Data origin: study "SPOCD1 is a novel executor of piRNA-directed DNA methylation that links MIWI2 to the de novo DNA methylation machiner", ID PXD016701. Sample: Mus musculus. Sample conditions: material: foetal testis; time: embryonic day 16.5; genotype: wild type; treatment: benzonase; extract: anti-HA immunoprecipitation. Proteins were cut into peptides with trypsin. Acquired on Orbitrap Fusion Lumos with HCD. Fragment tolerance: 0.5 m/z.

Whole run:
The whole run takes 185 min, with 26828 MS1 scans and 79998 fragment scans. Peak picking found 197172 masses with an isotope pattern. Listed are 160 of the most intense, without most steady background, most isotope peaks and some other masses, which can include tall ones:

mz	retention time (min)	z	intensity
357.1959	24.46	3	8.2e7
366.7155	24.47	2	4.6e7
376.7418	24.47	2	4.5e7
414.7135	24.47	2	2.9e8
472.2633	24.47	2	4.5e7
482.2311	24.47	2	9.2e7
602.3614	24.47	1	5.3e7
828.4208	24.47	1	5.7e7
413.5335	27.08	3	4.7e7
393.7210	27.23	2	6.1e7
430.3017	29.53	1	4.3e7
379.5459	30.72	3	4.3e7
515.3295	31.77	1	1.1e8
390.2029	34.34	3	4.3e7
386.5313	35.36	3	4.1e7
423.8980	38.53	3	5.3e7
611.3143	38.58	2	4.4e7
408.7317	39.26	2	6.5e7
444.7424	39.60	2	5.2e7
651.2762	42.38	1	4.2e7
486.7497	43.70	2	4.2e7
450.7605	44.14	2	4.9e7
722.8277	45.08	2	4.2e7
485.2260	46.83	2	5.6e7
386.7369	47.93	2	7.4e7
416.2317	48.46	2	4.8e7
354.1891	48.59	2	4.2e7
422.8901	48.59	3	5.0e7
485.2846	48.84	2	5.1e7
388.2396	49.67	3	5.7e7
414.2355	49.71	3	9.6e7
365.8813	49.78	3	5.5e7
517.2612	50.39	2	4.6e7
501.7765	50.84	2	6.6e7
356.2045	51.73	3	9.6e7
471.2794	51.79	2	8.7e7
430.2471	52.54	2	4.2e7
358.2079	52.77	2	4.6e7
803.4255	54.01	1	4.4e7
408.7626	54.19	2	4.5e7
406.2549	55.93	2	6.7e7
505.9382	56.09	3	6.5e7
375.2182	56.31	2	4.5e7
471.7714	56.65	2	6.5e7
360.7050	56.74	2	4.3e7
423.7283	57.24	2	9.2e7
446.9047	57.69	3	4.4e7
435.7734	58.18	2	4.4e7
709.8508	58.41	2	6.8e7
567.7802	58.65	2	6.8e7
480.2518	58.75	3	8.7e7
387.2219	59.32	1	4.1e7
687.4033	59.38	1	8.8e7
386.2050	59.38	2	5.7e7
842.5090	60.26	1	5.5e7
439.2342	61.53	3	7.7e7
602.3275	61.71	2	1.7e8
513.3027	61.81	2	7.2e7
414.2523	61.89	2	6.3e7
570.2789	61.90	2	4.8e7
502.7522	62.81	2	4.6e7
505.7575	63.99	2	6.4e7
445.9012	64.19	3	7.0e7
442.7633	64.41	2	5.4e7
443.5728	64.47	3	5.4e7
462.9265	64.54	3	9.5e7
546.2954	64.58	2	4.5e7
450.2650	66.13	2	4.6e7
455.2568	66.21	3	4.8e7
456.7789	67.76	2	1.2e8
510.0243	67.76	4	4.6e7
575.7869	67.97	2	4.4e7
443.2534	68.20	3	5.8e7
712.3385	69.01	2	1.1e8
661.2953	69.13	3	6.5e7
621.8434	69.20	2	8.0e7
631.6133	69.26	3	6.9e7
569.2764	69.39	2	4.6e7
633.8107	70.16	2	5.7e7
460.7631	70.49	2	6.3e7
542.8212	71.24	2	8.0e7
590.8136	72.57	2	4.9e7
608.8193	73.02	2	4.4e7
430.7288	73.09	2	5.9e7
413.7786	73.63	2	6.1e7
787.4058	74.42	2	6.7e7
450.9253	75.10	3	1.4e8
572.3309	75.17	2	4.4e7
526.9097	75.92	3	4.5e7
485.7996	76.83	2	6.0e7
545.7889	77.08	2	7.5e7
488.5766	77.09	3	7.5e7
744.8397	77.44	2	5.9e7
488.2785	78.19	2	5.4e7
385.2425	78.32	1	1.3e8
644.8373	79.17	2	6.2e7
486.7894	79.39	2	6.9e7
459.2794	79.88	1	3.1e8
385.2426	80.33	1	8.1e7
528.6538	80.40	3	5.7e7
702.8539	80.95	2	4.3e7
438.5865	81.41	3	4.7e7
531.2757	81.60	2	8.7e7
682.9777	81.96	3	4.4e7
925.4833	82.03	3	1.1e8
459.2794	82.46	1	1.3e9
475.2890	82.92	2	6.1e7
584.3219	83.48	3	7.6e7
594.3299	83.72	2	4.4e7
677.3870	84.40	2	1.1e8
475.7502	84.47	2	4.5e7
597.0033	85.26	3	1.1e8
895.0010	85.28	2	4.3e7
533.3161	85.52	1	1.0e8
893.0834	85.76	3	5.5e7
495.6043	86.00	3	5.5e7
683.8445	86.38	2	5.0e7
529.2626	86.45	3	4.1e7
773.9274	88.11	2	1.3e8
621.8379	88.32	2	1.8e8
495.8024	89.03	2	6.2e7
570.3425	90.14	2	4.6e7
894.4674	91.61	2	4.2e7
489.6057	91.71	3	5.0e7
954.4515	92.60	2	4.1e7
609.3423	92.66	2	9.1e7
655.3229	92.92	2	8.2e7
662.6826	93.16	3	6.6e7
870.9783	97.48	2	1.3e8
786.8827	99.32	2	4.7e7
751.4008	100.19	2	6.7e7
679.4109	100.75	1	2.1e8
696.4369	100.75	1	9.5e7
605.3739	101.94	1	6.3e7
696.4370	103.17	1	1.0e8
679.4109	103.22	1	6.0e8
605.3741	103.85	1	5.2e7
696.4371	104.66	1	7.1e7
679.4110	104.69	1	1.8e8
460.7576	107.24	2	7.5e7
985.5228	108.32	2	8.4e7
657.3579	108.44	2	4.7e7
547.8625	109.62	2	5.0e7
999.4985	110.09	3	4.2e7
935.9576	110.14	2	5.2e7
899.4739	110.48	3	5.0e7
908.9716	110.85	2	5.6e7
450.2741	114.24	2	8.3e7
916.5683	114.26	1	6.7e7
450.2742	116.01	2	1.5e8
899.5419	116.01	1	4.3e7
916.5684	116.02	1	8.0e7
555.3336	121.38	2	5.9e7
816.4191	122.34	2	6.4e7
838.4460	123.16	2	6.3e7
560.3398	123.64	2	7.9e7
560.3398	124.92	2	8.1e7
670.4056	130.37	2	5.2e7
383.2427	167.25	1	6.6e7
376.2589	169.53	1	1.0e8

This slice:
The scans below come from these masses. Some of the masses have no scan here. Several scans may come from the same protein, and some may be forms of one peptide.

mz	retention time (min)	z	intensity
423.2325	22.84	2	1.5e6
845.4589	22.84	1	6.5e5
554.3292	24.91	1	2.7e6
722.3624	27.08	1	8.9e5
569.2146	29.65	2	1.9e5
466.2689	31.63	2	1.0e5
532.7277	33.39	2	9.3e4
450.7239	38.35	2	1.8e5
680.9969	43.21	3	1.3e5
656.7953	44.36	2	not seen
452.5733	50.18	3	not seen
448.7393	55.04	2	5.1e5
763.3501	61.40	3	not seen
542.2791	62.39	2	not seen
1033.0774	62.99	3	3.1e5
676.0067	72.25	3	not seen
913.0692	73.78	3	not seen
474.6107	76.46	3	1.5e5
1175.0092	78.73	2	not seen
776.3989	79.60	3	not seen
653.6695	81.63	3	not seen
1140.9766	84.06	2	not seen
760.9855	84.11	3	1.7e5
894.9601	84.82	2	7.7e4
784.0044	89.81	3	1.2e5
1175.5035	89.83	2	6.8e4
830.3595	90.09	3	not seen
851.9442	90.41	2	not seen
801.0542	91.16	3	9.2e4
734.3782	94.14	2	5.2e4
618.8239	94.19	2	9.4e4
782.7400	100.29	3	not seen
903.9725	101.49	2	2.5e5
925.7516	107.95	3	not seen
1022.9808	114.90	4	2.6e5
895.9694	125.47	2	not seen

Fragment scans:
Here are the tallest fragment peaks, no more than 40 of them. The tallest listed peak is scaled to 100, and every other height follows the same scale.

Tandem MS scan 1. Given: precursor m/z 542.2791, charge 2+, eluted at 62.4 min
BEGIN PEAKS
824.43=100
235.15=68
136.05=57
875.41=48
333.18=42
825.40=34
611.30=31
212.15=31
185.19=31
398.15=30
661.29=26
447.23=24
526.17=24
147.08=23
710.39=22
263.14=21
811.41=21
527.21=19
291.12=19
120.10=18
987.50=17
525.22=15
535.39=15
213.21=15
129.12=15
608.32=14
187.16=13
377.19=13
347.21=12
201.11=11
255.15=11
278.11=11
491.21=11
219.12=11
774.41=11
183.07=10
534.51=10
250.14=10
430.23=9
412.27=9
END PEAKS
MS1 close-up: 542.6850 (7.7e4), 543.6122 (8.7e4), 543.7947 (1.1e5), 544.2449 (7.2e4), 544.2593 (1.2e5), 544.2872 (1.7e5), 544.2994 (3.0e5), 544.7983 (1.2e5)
Best hit: MAGSSGYGLLK
Conf.: 70%
Peaks accounted for: 147.08 is y1, 430.23 is y4, 824.43 is y8, 347.21 is b4, 491.21 is b6, 129.12 is y1-H2O, 412.27 is y4-H2O, 185.19 is b2-H2O, 136.05 is Y immonium, 825.40 is y8+i

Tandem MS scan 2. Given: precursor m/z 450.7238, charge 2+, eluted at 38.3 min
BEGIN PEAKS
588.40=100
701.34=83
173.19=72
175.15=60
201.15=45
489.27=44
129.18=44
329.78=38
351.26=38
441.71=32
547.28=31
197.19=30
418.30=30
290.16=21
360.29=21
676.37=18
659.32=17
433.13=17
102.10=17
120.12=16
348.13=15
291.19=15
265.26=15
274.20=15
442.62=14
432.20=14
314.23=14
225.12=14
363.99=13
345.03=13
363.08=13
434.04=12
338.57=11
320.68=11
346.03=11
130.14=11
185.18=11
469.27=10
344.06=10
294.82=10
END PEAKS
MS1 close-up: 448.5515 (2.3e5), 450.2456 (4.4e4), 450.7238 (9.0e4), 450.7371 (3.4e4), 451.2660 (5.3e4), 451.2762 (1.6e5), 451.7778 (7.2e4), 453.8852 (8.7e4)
Best hit: [Gln->pyro-Glu]-QLEEKDR
Conf.: 85%
Peaks accounted for: 175.15 is y1, 290.16 is y2, 418.30 is y3, 547.28 is y4, 274.20 is y4^2, 676.37 is y5, 225.12 is b2, 659.32 is y5-NH3, 197.19 is a2, 441.71 is p-H2O^2

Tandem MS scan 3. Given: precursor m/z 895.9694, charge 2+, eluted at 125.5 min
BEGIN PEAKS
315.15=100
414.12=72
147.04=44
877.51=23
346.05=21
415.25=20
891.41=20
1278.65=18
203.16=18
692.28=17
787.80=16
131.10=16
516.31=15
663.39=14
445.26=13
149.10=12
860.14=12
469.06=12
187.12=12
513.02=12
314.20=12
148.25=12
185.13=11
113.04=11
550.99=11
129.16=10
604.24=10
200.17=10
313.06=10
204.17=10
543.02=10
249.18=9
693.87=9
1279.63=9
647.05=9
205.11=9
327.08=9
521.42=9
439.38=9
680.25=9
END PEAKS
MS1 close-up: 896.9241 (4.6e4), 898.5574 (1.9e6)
Best hit: DAQVVPEELFFQLQK
Conf.: 99%
Peaks accounted for: 147.04 is y1, 516.31 is y4, 663.39 is y5, 1278.65 is y10, 187.12 is b2, 315.15 is b3, 414.12 is b4, 129.16 is y1-H2O, 415.25 is b4+i, 1279.63 is y10+i

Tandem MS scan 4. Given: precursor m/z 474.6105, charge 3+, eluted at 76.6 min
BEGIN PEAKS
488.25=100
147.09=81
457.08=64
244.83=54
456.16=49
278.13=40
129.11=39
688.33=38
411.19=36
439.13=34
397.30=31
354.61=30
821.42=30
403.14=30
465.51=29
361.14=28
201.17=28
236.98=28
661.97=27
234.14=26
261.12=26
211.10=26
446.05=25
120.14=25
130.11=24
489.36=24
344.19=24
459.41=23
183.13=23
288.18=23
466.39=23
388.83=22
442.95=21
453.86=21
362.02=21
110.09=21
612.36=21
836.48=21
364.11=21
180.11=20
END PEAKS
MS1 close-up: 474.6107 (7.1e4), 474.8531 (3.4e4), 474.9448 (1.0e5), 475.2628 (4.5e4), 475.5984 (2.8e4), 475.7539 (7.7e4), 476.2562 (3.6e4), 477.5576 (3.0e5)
Best hit: VHKVEDLLPIMK
Conf.: 99%
Peaks accounted for: 147.09 is y1, 278.13 is y2, 488.25 is y4, 244.83 is y4^2, 661.97 is y11^2, 183.13 is b3^2, 354.61 is b6^2, 821.42 is b7, 411.19 is b7^2, 129.11 is y1-H2O, 261.12 is y2-NH3, 236.98 is b2 or b6^3, 110.09 is H immonium, 489.36 is y4+i

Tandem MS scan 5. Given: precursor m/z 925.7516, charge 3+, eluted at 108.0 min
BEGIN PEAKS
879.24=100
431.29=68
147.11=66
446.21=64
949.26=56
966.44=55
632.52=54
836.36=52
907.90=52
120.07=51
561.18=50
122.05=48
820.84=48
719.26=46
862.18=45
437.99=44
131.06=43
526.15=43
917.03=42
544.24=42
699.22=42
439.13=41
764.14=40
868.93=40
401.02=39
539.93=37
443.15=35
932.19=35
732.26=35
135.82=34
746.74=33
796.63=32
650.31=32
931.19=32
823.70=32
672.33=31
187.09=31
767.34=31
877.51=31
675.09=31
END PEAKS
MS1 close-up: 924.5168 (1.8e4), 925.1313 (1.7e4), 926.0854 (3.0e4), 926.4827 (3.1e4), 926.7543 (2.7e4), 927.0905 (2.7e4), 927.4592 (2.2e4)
Best hit: unknown

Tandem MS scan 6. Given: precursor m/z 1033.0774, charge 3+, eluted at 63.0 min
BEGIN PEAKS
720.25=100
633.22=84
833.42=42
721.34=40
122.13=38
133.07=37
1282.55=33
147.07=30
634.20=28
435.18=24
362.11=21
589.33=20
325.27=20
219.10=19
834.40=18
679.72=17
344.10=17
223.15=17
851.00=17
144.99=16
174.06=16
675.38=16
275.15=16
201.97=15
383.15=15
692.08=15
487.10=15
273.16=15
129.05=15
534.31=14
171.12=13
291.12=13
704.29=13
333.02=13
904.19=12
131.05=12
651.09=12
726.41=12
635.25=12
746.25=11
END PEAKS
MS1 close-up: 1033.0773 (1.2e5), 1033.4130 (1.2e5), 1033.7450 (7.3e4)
Best hit: NSC[Carbamidomethyl]GDGFC[Carbamidomethyl]SRPNMC[Carbamidomethyl]TC[Carbamidomethyl]SSGQISPTC[Carbamidomethyl]GAK via the M+1 peak
Conf.: 90%
Peaks accounted for: 147.07 is y1, 275.15 is y3, 435.18 is y4, 633.22 is y6, 720.25 is y7, 833.42 is y8, 201.97 is b2, 362.11 is b3, 129.05 is y1-H2O, 344.10 is b3-H2O, 174.06 is a2, 634.20 is y6+i, 721.34 is y7+i, 834.40 is y8+i

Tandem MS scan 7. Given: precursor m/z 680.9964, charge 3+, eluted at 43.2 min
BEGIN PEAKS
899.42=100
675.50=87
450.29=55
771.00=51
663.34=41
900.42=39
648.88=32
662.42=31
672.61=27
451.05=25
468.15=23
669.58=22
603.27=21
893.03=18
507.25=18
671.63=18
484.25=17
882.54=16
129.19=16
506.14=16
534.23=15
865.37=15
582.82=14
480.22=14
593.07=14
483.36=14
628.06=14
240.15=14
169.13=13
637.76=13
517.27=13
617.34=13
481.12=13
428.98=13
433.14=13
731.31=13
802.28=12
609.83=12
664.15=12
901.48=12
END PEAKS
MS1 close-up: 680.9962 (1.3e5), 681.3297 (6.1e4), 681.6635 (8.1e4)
Best hit: QKEDPVANMEPAQGENKR
Conf.: 99%
Peaks accounted for: 603.27 is y5, 731.31 is y6, 802.28 is y7, 899.42 is y8, 450.29 is y8^2, 637.76 is y11^2, 771.00 is y14^2, 893.03 is y16^2, 129.19 is b2^2, 882.54 is b8, 507.25 is b9^2, 240.15 is b2-NH3, 484.25 is b4-NH3, 865.37 is b8-NH3, 900.42 is y8+i

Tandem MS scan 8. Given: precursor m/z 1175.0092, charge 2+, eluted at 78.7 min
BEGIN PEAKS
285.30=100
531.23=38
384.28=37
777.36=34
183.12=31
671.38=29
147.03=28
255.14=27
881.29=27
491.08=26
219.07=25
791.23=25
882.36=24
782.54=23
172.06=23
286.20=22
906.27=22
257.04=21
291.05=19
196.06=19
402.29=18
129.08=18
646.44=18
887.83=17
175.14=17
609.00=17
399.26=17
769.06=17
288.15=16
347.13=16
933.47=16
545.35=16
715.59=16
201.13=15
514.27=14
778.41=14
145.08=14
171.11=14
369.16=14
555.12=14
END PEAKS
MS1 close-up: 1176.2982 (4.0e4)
Best hit: NGLVEGTEQQEEEEMDEQVR
Conf.: 99%
Peaks accounted for: 175.14 is y1, 402.29 is y3, 531.23 is y4, 646.44 is y5, 777.36 is y6, 172.06 is b2, 285.30 is b3, 384.28 is b4, 671.38 is b7, 514.27 is y4-NH3, 778.41 is y6+i

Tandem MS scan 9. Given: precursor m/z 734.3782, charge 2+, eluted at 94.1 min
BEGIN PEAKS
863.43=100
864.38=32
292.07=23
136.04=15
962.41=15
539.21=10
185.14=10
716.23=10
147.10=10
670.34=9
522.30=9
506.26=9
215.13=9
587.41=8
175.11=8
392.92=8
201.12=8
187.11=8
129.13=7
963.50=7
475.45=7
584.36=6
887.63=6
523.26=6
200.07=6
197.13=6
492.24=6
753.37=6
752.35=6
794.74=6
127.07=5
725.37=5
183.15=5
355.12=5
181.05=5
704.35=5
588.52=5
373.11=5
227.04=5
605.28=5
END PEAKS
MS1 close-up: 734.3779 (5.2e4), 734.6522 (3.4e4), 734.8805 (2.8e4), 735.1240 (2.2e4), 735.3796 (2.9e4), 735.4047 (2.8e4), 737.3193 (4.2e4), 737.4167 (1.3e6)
Best hit: ITYQVPEDFISR
Conf.: 90%
Peaks accounted for: 175.11 is y1, 522.30 is y4, 863.43 is y7, 962.41 is y8, 215.13 is b2, 506.26 is b4, 605.28 is b5, 197.13 is b2-H2O, 587.41 is b5-H2O, 187.11 is a2, 725.37 is p-H2O^2, 136.04 is Y immonium, 864.38 is y7+i, 963.50 is y8+i

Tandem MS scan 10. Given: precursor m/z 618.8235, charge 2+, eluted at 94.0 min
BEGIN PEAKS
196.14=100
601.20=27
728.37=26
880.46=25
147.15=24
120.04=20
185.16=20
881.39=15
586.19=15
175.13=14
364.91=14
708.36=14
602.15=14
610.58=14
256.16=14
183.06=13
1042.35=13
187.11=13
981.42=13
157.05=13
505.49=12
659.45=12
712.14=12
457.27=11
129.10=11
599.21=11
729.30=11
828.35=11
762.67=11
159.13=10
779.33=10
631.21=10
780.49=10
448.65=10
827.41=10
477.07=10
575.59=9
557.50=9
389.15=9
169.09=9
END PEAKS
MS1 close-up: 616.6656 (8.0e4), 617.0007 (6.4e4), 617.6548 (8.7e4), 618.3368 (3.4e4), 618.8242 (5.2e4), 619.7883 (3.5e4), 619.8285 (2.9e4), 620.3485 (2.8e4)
Best hit: SPATTALC[Carbamidomethyl]LFR
Conf.: 99%
Peaks accounted for: 175.13 is y1, 708.36 is y5, 779.33 is y6, 880.46 is y7, 981.42 is y8, 575.59 is y10^2, 185.16 is b2, 256.16 is b3, 157.05 is a2, 120.04 is F immonium, 881.39 is y7+i

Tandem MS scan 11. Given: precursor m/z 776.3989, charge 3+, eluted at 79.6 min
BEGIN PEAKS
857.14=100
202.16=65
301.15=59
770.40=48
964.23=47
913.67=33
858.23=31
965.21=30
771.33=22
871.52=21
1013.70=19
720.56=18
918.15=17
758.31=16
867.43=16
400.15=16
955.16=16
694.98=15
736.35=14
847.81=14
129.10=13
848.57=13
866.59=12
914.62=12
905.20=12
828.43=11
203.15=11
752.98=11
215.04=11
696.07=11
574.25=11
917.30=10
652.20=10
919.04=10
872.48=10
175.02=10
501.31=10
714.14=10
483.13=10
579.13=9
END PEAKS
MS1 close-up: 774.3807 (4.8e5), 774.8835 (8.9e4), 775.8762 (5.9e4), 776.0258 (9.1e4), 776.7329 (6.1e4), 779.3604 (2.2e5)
Best hit: SNVVTIGTDSAIC[Carbamidomethyl]HTPVVAGTAR via the M+1 peak
Conf.: 99%
Peaks accounted for: 175.02 is y1, 574.25 is y6, 871.52 is y9, 720.56 is y14^2, 828.43 is y16^2, 857.14 is y17^2, 913.67 is y18^2, 964.23 is y19^2, 1013.70 is y20^2, 202.16 is b2, 301.15 is b3, 400.15 is b4, 501.31 is b5, 955.16 is y19-H2O^2, 872.48 is y9+i

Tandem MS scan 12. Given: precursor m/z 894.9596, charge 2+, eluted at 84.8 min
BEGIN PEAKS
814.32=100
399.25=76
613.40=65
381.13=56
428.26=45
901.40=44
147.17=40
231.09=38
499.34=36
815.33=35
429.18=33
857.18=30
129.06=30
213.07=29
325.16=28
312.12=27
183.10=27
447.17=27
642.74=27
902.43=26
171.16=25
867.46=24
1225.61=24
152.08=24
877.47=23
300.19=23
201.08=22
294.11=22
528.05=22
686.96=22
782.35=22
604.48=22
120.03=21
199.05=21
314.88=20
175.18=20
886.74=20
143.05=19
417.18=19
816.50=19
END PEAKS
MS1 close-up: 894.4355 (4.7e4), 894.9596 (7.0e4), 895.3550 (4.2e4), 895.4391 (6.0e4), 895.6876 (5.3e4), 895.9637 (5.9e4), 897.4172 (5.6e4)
Best hit: ETVSFPLNSPGQQSGLK
Conf.: 90%
Peaks accounted for: 147.17 is y1, 814.32 is y8, 901.40 is y9, 1225.61 is y12, 613.40 is y12^2, 686.96 is y13^2, 231.09 is b2, 417.18 is b4, 129.06 is y1-H2O, 300.19 is y3-NH3, 499.34 is y10-H2O^2, 604.48 is y12-H2O^2, 213.07 is b2-H2O, 312.12 is b3-H2O, 399.25 is b4-H2O, 886.74 is p-NH3^2, 120.03 is F immonium, 815.33 is y8+i, 902.43 is y9+i

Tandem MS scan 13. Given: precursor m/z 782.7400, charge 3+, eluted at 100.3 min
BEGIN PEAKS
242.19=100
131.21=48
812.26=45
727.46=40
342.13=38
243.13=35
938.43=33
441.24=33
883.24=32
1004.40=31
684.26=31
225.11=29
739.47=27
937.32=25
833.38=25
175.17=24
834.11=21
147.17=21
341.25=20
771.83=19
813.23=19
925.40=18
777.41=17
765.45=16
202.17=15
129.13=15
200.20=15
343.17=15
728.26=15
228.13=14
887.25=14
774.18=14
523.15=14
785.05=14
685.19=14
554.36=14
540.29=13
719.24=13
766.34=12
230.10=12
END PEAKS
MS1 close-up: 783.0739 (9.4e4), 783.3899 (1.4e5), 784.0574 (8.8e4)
Best hit: KISENFYFDLNSDSVKGLLR via the M+1 peak
Conf.: 25%
Other candidates: KISEN[Deamidated]FYFDLNSDSVKGLLR [5%]
The extra dalton could be deamidation or an isotope peak.
Fragments explained for the first candidate: 175.17 is y1, 242.19 is b2, 719.24 is b6, 225.11 is b2-NH3, 554.36 is b5-H2O, 230.10 is b4^2 or y4^2, 441.24 is b4-NH3 or y4-NH3, 887.25 is y15^2 or y8

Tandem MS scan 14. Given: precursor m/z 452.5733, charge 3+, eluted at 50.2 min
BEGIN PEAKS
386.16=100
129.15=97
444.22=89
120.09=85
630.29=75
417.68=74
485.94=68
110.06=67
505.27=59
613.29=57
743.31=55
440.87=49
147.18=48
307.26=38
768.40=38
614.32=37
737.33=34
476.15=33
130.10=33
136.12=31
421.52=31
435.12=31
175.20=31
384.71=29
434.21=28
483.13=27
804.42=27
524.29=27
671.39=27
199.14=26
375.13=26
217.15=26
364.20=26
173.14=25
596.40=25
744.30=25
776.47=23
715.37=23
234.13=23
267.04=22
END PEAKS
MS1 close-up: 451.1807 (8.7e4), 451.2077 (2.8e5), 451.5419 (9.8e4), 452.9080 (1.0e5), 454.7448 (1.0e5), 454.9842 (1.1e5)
Best hit: NRDPFIHEISK
Conf.: 99%
Peaks accounted for: 147.18 is y1, 234.13 is y2, 476.15 is y4, 613.29 is y5, 307.26 is y5^2, 364.20 is y6^2, 485.94 is y8^2, 136.12 is b2^2, 386.16 is b3, 483.13 is b4, 630.29 is b5, 743.31 is b6, 440.87 is b7^2, 505.27 is b8^2, 375.13 is b9^3, 217.15 is y2-NH3, 596.40 is b10-H2O^2, 110.06 is H immonium, 120.09 is F immonium, 744.30 is b6+i

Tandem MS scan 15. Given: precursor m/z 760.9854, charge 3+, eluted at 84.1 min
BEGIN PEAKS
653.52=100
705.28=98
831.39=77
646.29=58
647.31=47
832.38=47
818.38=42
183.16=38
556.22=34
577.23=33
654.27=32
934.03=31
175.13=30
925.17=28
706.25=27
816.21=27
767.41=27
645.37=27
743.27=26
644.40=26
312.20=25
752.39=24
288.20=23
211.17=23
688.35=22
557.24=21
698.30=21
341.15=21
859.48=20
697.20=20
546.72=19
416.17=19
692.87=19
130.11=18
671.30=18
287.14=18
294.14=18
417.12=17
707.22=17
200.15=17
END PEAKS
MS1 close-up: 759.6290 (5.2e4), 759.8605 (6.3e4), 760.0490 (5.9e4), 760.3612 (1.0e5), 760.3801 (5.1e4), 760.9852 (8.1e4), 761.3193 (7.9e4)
Best hit: ESAQPENWSC[Carbamidomethyl]NC[Carbamidomethyl]IQC[Carbamidomethyl]ELR
Conf.: 90%
Peaks accounted for: 175.13 is y1, 288.20 is y2, 577.23 is y4, 705.28 is y5, 818.38 is y6, 546.72 is y8^2, 416.17 is b4, 688.35 is y5-NH3, 706.25 is y5+i

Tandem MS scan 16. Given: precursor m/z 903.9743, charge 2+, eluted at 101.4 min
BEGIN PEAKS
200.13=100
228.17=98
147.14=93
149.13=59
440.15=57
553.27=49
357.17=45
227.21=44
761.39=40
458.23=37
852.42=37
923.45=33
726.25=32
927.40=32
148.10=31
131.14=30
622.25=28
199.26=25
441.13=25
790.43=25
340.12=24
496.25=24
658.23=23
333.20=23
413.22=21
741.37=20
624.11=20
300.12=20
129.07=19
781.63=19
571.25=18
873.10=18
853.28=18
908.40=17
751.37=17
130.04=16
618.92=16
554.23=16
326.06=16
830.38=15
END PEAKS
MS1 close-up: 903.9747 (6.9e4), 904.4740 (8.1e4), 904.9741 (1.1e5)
Best hit: LLLWTQQ[Deamidated]ATEGYAGVR
Conf.: 40%
Other candidates: LLLWTQ[Deamidated]QATEGYAGVR [30%]; LLLWTQQATEGYAGVR via the M+1 peak [5%]
Fragments explained for the first candidate: 622.25 is y6, 751.37 is y7, 852.42 is y8, 923.45 is y9, 227.21 is b2, 340.12 is b3, 199.26 is a2, 853.28 is y8+i

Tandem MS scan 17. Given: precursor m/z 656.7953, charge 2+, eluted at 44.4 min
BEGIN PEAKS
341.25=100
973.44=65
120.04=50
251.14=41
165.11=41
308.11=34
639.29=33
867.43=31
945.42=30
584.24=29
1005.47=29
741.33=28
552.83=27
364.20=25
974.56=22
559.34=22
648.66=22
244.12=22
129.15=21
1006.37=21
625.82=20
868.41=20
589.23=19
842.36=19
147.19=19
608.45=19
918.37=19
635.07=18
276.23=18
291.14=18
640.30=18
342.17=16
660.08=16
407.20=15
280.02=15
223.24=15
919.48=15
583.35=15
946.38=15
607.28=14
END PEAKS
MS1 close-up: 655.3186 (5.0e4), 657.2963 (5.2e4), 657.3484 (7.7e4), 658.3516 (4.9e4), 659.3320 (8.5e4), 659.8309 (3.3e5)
Best hit: FC[Carbamidomethyl]SSNQEAIEK
Conf.: 99%
Peaks accounted for: 147.19 is y1, 276.23 is y2, 589.23 is y5, 918.37 is y8, 1005.47 is y9, 583.35 is y10^2, 308.11 is b2, 129.15 is y1-H2O, 280.02 is a2, 1006.37 is y9+i

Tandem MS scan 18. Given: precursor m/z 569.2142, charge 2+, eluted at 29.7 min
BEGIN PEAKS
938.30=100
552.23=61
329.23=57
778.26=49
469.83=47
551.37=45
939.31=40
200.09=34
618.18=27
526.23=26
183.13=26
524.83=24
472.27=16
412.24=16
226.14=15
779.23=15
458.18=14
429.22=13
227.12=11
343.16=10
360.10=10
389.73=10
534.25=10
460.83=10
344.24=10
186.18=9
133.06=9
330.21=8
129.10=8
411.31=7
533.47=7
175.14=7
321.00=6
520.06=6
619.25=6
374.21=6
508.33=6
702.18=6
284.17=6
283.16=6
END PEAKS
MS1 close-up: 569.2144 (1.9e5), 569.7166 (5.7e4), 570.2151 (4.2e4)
Best hit: AQC[Carbamidomethyl]C[Carbamidomethyl]C[Carbamidomethyl]EPGR
Conf.: 99%
Peaks accounted for: 175.14 is y1, 329.23 is y3, 458.18 is y4, 618.18 is y5, 778.26 is y6, 389.73 is y6^2, 938.30 is y7, 469.83 is y7^2, 200.09 is b2, 360.10 is b3, 520.06 is b4, 460.83 is y7-H2O^2, 524.83 is y8-H2O^2, 183.13 is b2-NH3, 343.16 is b3-NH3, 619.25 is y5+i, 779.23 is y6+i, 939.31 is y7+i

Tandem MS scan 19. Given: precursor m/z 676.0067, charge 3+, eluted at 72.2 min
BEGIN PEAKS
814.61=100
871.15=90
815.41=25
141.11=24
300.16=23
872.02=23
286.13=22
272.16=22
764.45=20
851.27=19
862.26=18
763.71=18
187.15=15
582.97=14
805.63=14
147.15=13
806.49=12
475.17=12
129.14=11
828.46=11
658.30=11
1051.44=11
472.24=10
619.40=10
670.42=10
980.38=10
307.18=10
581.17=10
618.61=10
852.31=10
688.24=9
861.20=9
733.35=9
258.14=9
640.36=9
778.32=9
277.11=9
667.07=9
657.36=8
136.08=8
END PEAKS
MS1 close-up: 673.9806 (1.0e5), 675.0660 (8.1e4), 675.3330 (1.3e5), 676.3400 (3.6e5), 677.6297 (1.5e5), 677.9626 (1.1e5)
Best hit: GDILTGRPFYKDINEC[Carbamidomethyl]K
Conf.: 90%
Peaks accounted for: 147.15 is y1, 307.18 is y2, 778.32 is y6, 763.71 is y12^2, 814.61 is y13^2, 871.15 is y14^2, 581.17 is y14^3, 286.13 is b3, 129.14 is y1-H2O, 258.14 is a3, 472.24 is a5, 657.36 is y10^2 or y16^3, 136.08 is Y immonium

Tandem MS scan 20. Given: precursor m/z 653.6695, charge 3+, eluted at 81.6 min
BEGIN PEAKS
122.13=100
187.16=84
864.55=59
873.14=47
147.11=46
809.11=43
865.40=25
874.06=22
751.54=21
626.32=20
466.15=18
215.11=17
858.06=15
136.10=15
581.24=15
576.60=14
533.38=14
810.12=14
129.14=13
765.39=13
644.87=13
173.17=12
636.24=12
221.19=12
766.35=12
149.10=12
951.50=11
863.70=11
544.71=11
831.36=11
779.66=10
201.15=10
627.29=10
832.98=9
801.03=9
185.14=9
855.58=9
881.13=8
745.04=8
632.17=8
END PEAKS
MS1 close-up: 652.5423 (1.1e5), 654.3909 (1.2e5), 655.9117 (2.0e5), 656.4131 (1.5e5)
Best hit: TLQDAQTLHSVAIDSGFR
Conf.: 99%
Peaks accounted for: 466.15 is y4, 581.24 is y5, 765.39 is y7, 864.55 is y8, 951.50 is y9, 544.71 is y10^2, 751.54 is y14^2, 809.11 is y15^2, 873.14 is y16^2, 215.11 is b2, 187.16 is a2, 865.40 is y8+i

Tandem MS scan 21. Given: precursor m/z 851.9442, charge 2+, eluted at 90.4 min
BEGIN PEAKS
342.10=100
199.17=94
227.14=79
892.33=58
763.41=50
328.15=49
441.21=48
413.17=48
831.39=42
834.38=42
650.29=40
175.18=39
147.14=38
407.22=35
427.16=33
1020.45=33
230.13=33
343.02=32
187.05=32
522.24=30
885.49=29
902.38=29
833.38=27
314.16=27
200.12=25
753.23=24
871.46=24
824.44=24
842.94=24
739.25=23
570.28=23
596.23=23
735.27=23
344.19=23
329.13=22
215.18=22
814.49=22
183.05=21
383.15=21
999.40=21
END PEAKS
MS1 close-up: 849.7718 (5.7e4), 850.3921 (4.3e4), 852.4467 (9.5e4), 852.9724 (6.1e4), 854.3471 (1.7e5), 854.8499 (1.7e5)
Best hit: ILTQNIQEIQDTMR
Conf.: 99%
Peaks accounted for: 175.18 is y1, 407.22 is y3, 522.24 is y4, 650.29 is y5, 763.41 is y6, 892.33 is y7, 1020.45 is y8, 227.14 is b2, 328.15 is b3, 570.28 is b5, 199.17 is a2, 842.94 is p-H2O^2

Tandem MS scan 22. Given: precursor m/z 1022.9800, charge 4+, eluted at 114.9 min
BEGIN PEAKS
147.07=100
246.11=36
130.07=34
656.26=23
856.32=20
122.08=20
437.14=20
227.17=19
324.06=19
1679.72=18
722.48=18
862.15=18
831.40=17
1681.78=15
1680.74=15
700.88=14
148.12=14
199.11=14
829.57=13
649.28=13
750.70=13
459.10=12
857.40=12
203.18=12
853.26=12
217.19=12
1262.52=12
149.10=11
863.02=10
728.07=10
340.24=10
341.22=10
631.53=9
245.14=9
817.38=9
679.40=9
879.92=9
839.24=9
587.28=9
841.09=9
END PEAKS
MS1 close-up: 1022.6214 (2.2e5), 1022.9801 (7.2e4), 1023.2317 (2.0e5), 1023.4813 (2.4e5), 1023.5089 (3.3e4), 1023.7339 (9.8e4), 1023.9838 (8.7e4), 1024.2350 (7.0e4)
Best hit: ADDTFEALRIEPFSSPPELPDVM[Oxidation]KPQDSGGSANEQAVQ
Conf.: 60%
Peaks accounted for: 147.07 is y1, 246.11 is y2, 679.40 is b6, 340.24 is b6^2, 631.53 is b11^2, 1679.72 is b15, 130.07 is y1-NH3, 1680.74 is b15+i

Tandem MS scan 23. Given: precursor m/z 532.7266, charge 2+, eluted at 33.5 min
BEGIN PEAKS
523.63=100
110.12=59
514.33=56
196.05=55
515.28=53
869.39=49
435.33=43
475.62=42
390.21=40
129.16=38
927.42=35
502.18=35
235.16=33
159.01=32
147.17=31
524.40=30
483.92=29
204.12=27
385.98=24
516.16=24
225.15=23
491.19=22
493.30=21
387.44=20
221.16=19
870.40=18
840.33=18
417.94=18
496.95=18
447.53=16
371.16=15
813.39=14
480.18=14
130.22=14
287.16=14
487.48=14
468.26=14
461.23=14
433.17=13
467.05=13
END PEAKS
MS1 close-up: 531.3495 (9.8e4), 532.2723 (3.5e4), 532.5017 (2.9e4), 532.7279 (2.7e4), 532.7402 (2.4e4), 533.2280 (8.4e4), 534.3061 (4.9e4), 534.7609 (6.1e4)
Best hit: HSDFSPC[Carbamidomethyl]SK
Conf.: 99%
Peaks accounted for: 147.17 is y1, 491.19 is y4, 840.33 is y7, 927.42 is y8, 225.15 is b2, 129.16 is y1-H2O, 813.39 is b7-H2O, 523.63 is p-H2O^2

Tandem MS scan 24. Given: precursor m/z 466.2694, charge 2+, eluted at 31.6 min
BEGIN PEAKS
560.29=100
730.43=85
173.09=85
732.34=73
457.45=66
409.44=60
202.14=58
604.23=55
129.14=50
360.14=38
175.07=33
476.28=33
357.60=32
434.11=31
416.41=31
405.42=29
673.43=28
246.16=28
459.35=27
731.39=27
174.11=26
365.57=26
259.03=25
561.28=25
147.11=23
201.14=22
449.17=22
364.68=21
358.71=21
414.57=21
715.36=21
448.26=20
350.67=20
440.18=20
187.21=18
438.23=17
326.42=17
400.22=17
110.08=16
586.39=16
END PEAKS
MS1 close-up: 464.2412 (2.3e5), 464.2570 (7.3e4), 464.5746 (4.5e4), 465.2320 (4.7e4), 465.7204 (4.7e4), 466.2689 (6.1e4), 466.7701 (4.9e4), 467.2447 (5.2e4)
Best hit: NSGITVGKR
Conf.: 99%
Peaks accounted for: 175.07 is y1, 360.14 is y3, 459.35 is y4, 560.29 is y5, 673.43 is y6, 730.43 is y7, 409.44 is y8^2, 202.14 is b2, 259.03 is b3, 457.45 is p-H2O^2, 561.28 is y5+i, 731.39 is y7+i

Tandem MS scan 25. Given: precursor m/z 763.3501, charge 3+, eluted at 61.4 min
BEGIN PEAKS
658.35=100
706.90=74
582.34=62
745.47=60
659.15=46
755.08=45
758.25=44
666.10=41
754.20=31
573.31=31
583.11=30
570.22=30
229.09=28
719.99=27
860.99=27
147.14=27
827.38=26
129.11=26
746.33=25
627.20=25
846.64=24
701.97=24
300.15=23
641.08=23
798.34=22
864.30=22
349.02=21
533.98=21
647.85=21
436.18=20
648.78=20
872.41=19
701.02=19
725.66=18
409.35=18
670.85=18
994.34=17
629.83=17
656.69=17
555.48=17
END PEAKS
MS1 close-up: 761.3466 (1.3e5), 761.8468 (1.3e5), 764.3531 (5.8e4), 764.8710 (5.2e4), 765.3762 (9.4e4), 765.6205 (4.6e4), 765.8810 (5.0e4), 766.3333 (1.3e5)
Best hit: IGPSGANSGGPVMPSDYQHSSSR
Conf.: 90%
Peaks accounted for: 349.02 is y3, 436.18 is y4, 573.31 is y5, 864.30 is y7, 533.98 is y9^2, 582.34 is y10^2, 647.85 is y11^2, 846.64 is y16^2, 706.90 is y21^3, 725.66 is y22^3, 798.34 is b10, 994.34 is b12

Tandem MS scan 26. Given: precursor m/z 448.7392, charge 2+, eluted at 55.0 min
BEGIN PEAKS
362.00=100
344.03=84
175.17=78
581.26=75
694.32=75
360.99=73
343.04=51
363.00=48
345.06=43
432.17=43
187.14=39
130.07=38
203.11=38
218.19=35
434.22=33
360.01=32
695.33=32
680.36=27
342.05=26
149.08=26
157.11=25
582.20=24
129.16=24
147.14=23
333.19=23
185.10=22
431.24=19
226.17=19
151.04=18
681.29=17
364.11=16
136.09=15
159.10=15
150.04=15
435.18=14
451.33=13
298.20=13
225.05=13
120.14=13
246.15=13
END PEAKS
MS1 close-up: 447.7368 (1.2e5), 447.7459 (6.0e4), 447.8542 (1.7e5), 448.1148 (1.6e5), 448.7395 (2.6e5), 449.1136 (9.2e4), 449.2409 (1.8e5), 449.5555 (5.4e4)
Best hit: TTIFTDAK
Conf.: 99%
Peaks accounted for: 147.14 is y1, 218.19 is y2, 333.19 is y3, 434.22 is y4, 581.26 is y5, 694.32 is y6, 203.11 is b2, 129.16 is y1-H2O, 185.10 is b2-H2O, 298.20 is b3-H2O, 175.17 is a2, 120.14 is F immonium, 582.20 is y5+i, 695.33 is y6+i

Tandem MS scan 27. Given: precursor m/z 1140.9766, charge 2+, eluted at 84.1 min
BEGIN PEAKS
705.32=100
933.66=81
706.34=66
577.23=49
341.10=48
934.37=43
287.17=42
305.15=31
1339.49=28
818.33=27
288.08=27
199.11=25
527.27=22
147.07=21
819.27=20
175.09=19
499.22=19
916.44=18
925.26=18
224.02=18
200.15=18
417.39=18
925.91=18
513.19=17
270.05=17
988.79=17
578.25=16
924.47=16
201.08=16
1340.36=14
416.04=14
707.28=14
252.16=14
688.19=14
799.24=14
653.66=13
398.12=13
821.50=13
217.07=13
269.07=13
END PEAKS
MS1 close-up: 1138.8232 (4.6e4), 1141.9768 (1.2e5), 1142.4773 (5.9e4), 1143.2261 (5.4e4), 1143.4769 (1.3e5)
Same neutral mass as scan 15, in a different charge state and at about the same time. The peaks in common include that scan's b4, y1, y4, y5 and y6.
Best hit: ESAQPENWSC[Carbamidomethyl]NC[Carbamidomethyl]IQC[Carbamidomethyl]ELR
Conf.: 98%
Peaks accounted for: 175.09 is y1, 417.39 is y3, 577.23 is y4, 705.32 is y5, 818.33 is y6, 1339.49 is y10, 933.66 is y14^2, 217.07 is b2, 416.04 is b4, 513.19 is b5, 688.19 is y5-NH3, 199.11 is b2-H2O, 270.05 is b3-H2O, 398.12 is b4-H2O, 925.26 is b8-NH3, 288.08 is b3 or y2, 924.47 is y14-H2O^2 or b8-H2O, 578.25 is y4+i, 1340.36 is y10+i

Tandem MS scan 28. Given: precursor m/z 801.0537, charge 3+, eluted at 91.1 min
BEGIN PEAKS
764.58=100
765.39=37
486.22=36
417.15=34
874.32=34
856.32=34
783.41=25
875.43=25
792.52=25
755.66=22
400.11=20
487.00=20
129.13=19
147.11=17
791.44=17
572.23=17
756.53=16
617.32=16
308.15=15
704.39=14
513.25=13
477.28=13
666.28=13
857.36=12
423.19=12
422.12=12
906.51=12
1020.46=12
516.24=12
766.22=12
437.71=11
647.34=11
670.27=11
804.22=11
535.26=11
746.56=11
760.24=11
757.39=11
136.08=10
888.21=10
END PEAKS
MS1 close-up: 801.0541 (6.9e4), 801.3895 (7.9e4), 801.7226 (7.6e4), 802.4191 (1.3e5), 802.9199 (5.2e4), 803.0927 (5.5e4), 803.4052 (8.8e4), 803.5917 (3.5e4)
Best hit: QC[Carbamidomethyl]QISAADPPLLSNDSGMVAQAK
Conf.: 99%
Peaks accounted for: 147.11 is y1, 516.24 is y5, 647.34 is y6, 704.39 is y7, 791.44 is y8, 906.51 is y9, 1020.46 is y10, 764.58 is y15^2, 617.32 is b5, 874.32 is b8, 437.71 is b8^2, 486.22 is b9^2, 129.13 is y1-H2O, 400.11 is b3-NH3, 513.25 is b4-NH3, 670.27 is b6-H2O, 856.32 is b8-H2O, 417.15 is b3 or y4

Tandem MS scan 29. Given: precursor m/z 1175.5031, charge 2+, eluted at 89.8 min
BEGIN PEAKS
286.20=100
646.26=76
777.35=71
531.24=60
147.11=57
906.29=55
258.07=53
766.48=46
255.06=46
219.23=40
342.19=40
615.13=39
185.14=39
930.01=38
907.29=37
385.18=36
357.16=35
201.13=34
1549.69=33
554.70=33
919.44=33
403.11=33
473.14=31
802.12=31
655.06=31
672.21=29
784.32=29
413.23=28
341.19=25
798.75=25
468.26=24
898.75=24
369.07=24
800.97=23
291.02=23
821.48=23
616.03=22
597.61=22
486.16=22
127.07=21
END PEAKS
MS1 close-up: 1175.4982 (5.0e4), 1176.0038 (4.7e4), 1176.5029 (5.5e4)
Compared with scan 8, the neutral mass is about 0.99 Da heavier. Recurring here: that scan's y4, y5 and y6.
Best hit: N[Deamidated]GLVEGTEQQEEEEMDEQVR
Conf.: 85%
Peaks accounted for: 531.24 is y4, 646.26 is y5, 777.35 is y6, 906.29 is y7, 1549.69 is y12, 286.20 is b3, 385.18 is b4, 672.21 is b7, 784.32 is b8-NH3, 258.07 is a3, 357.16 is a4, 486.16 is a5, 907.29 is y7+i

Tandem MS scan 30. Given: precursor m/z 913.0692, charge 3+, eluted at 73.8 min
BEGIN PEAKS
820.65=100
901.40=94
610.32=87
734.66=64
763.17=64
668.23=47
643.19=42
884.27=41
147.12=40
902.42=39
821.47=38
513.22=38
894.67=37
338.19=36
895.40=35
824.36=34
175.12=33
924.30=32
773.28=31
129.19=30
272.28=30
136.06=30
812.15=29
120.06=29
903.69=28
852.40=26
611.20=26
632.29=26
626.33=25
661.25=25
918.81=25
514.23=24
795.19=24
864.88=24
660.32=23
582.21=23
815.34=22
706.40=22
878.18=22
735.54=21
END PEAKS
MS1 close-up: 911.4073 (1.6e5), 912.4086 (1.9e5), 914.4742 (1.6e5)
Best hit: KANSPAGFQPSYGSEEGTNM[Oxidation]GSWYR
Conf.: 90%
Peaks accounted for: 175.12 is y1, 338.19 is y2, 611.20 is y4, 668.23 is y5, 815.34 is y6, 918.81 is y16^2, 626.33 is b7, 773.28 is b8, 901.40 is b9, 120.06 is F immonium, 136.06 is Y immonium, 902.42 is b9+i

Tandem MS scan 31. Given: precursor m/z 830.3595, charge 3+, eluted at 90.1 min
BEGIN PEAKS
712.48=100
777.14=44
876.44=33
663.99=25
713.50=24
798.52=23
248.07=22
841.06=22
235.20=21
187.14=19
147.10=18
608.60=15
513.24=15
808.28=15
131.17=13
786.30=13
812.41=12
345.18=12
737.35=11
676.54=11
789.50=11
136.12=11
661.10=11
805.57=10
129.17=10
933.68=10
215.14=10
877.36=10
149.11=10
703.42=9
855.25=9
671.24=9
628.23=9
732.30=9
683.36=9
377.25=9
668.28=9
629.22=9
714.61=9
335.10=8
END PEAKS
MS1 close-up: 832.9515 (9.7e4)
Best hit: SC[Carbamidomethyl]SEC[Carbamidomethyl]LAAADPHC[Carbamidomethyl]GWC[Carbamidomethyl]LPLQR via the M+1 peak
Conf.: 90%
Peaks accounted for: 513.24 is y4, 786.30 is y6, 663.99 is y10^2, 712.48 is y11^2, 805.57 is y13^2, 841.06 is y14^2, 876.44 is y15^2, 248.07 is b2, 335.10 is b3, 737.35 is b6, 808.28 is b7

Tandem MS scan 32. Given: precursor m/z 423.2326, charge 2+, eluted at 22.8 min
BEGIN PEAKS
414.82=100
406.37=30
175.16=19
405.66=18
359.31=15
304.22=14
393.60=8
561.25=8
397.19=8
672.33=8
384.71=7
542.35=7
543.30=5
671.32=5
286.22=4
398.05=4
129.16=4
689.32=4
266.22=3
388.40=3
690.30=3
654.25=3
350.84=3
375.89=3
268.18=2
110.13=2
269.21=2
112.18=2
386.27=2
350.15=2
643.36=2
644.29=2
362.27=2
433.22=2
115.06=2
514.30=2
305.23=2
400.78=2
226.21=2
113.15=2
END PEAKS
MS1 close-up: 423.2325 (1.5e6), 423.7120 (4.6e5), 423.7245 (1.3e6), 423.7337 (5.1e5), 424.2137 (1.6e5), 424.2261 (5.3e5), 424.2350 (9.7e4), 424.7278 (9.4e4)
Best hit: QRLGSER
Conf.: 85%
Peaks accounted for: 175.16 is y1, 304.22 is y2, 561.25 is y5, 359.31 is y6^2, 542.35 is b5, 671.32 is b6, 286.22 is y2-H2O, 268.18 is b2-NH3, 654.25 is b6-NH3

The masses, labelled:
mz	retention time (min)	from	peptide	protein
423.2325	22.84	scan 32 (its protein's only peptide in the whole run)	QRLGSER	Mag (rests on one peptide)
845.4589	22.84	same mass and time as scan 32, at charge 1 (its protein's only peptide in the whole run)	QRLGSER	Mag (rests on one peptide)
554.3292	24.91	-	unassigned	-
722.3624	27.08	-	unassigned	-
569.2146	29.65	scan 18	AQC[Carbamidomethyl]C[Carbamidomethyl]C[Carbamidomethyl]EPGR	Fbn2
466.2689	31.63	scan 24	NSGITVGKR	Tyw3
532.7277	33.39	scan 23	HSDFSPC[Carbamidomethyl]SK	Mmtag2
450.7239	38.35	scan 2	[Gln->pyro-Glu]-QLEEKDR	Chchd3 (or a close relative)
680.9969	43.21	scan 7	QKEDPVANMEPAQGENKR	Dnaaf10
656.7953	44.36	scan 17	FC[Carbamidomethyl]SSNQEAIEK	Rexo1
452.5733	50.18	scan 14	NRDPFIHEISK	Gprasp1
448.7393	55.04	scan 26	TTIFTDAK	Elob
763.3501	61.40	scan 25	IGPSGANSGGPVMPSDYQHSSSR	Cdk19
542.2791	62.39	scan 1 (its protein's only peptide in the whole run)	MAGSSGYGLLK (uncertain)	Nlrp9b, if the peptide is right (rests on one peptide)
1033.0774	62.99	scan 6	NSC[Carbamidomethyl]GDGFC[Carbamidomethyl]SRPNMC[Carbamidomethyl]TC[Carbamidomethyl]SSGQISPTC[Carbamidomethyl]GAK via the M+1 peak	Fbn2
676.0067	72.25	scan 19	GDILTGRPFYKDINEC[Carbamidomethyl]K	Fbn2
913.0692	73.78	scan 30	KANSPAGFQPSYGSEEGTNM[Oxidation]GSWYR	Gprasp1
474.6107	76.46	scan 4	VHKVEDLLPIMK	Ttc13
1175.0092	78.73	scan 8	NGLVEGTEQQEEEEMDEQVR	Naa30
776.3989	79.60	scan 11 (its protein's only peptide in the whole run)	SNVVTIGTDSAIC[Carbamidomethyl]HTPVVAGTAR via the M+1 peak	Fras1 (rests on one peptide)
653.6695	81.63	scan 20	TLQDAQTLHSVAIDSGFR	Tyw3
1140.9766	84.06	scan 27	ESAQPENWSC[Carbamidomethyl]NC[Carbamidomethyl]IQC[Carbamidomethyl]ELR	Gprasp1
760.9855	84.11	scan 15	ESAQPENWSC[Carbamidomethyl]NC[Carbamidomethyl]IQC[Carbamidomethyl]ELR	Gprasp1
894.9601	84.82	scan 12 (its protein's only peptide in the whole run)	ETVSFPLNSPGQQSGLK	Gprasp3 (rests on one peptide)
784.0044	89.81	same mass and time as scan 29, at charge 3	N[Deamidated]GLVEGTEQQEEEEMDEQVR	Naa30
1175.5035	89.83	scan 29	N[Deamidated]GLVEGTEQQEEEEMDEQVR	Naa30
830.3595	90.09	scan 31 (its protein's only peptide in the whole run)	SC[Carbamidomethyl]SEC[Carbamidomethyl]LAAADPHC[Carbamidomethyl]GWC[Carbamidomethyl]LPLQR via the M+1 peak	Plxnc1 (rests on one peptide)
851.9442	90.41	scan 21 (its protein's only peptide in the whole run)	ILTQNIQEIQDTMR	LINE-1 retrotransposable element ORF1 protein (C6EQK5) (rests on one peptide)
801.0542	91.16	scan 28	QC[Carbamidomethyl]QISAADPPLLSNDSGMVAQAK	Gprasp1
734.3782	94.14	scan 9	ITYQVPEDFISR	Nprl2
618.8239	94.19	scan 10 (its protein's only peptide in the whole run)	SPATTALC[Carbamidomethyl]LFR	Plxnc1 (rests on one peptide)
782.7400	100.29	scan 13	KISENFYFDLNSDSVKGLLR via the M+1 peak (only a guess)	Dock6, if the peptide is right
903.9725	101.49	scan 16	LLLWTQQ[Deamidated]ATEGYAGVR (only a guess)	Dst, if the peptide is right
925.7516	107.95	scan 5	unassigned	-
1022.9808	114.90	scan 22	ADDTFEALRIEPFSSPPELPDVM[Oxidation]KPQDSGGSANEQAVQ (uncertain)	Elob, if the peptide is right
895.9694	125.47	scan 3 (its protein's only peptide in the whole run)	DAQVVPEELFFQLQK	Fras1 (rests on one peptide)

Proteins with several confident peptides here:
- Scans 3 and 11: 2 peptides of Extracellular matrix organizing protein FRAS1 (Fras1, Q80T14). These scans cover residues 1624-1638 and 3290-3312 of its 4010 residues.
- Scans 6, 18 and 19: 3 peptides of Fibrillin-2 (Fbn2, Q61555). These scans cover residues 117-144, 386-394 and 1055-1071 of its 2907 residues.
- Scans 10 and 31: 2 peptides of Plexin-C1 (Plxnc1, Q9QZC2). These scans cover residues 322-332 and 460-480 of its 1574 residues.
- Scans 14, 15, 27, 28 and 30: 4 peptides of G-protein coupled receptor-associated sorting protein 1 (Gprasp1, Q5U4C1). These scans cover residues 109-131, 150-174, 1083-1100 and 1116-1126 of its 1347 residues.
- Scans 20 and 24: 2 peptides of tRNA wybutosine-synthesizing protein 3 homolog (Tyw3, Q8BSA9). These scans cover residues 111-137 of its 257 residues.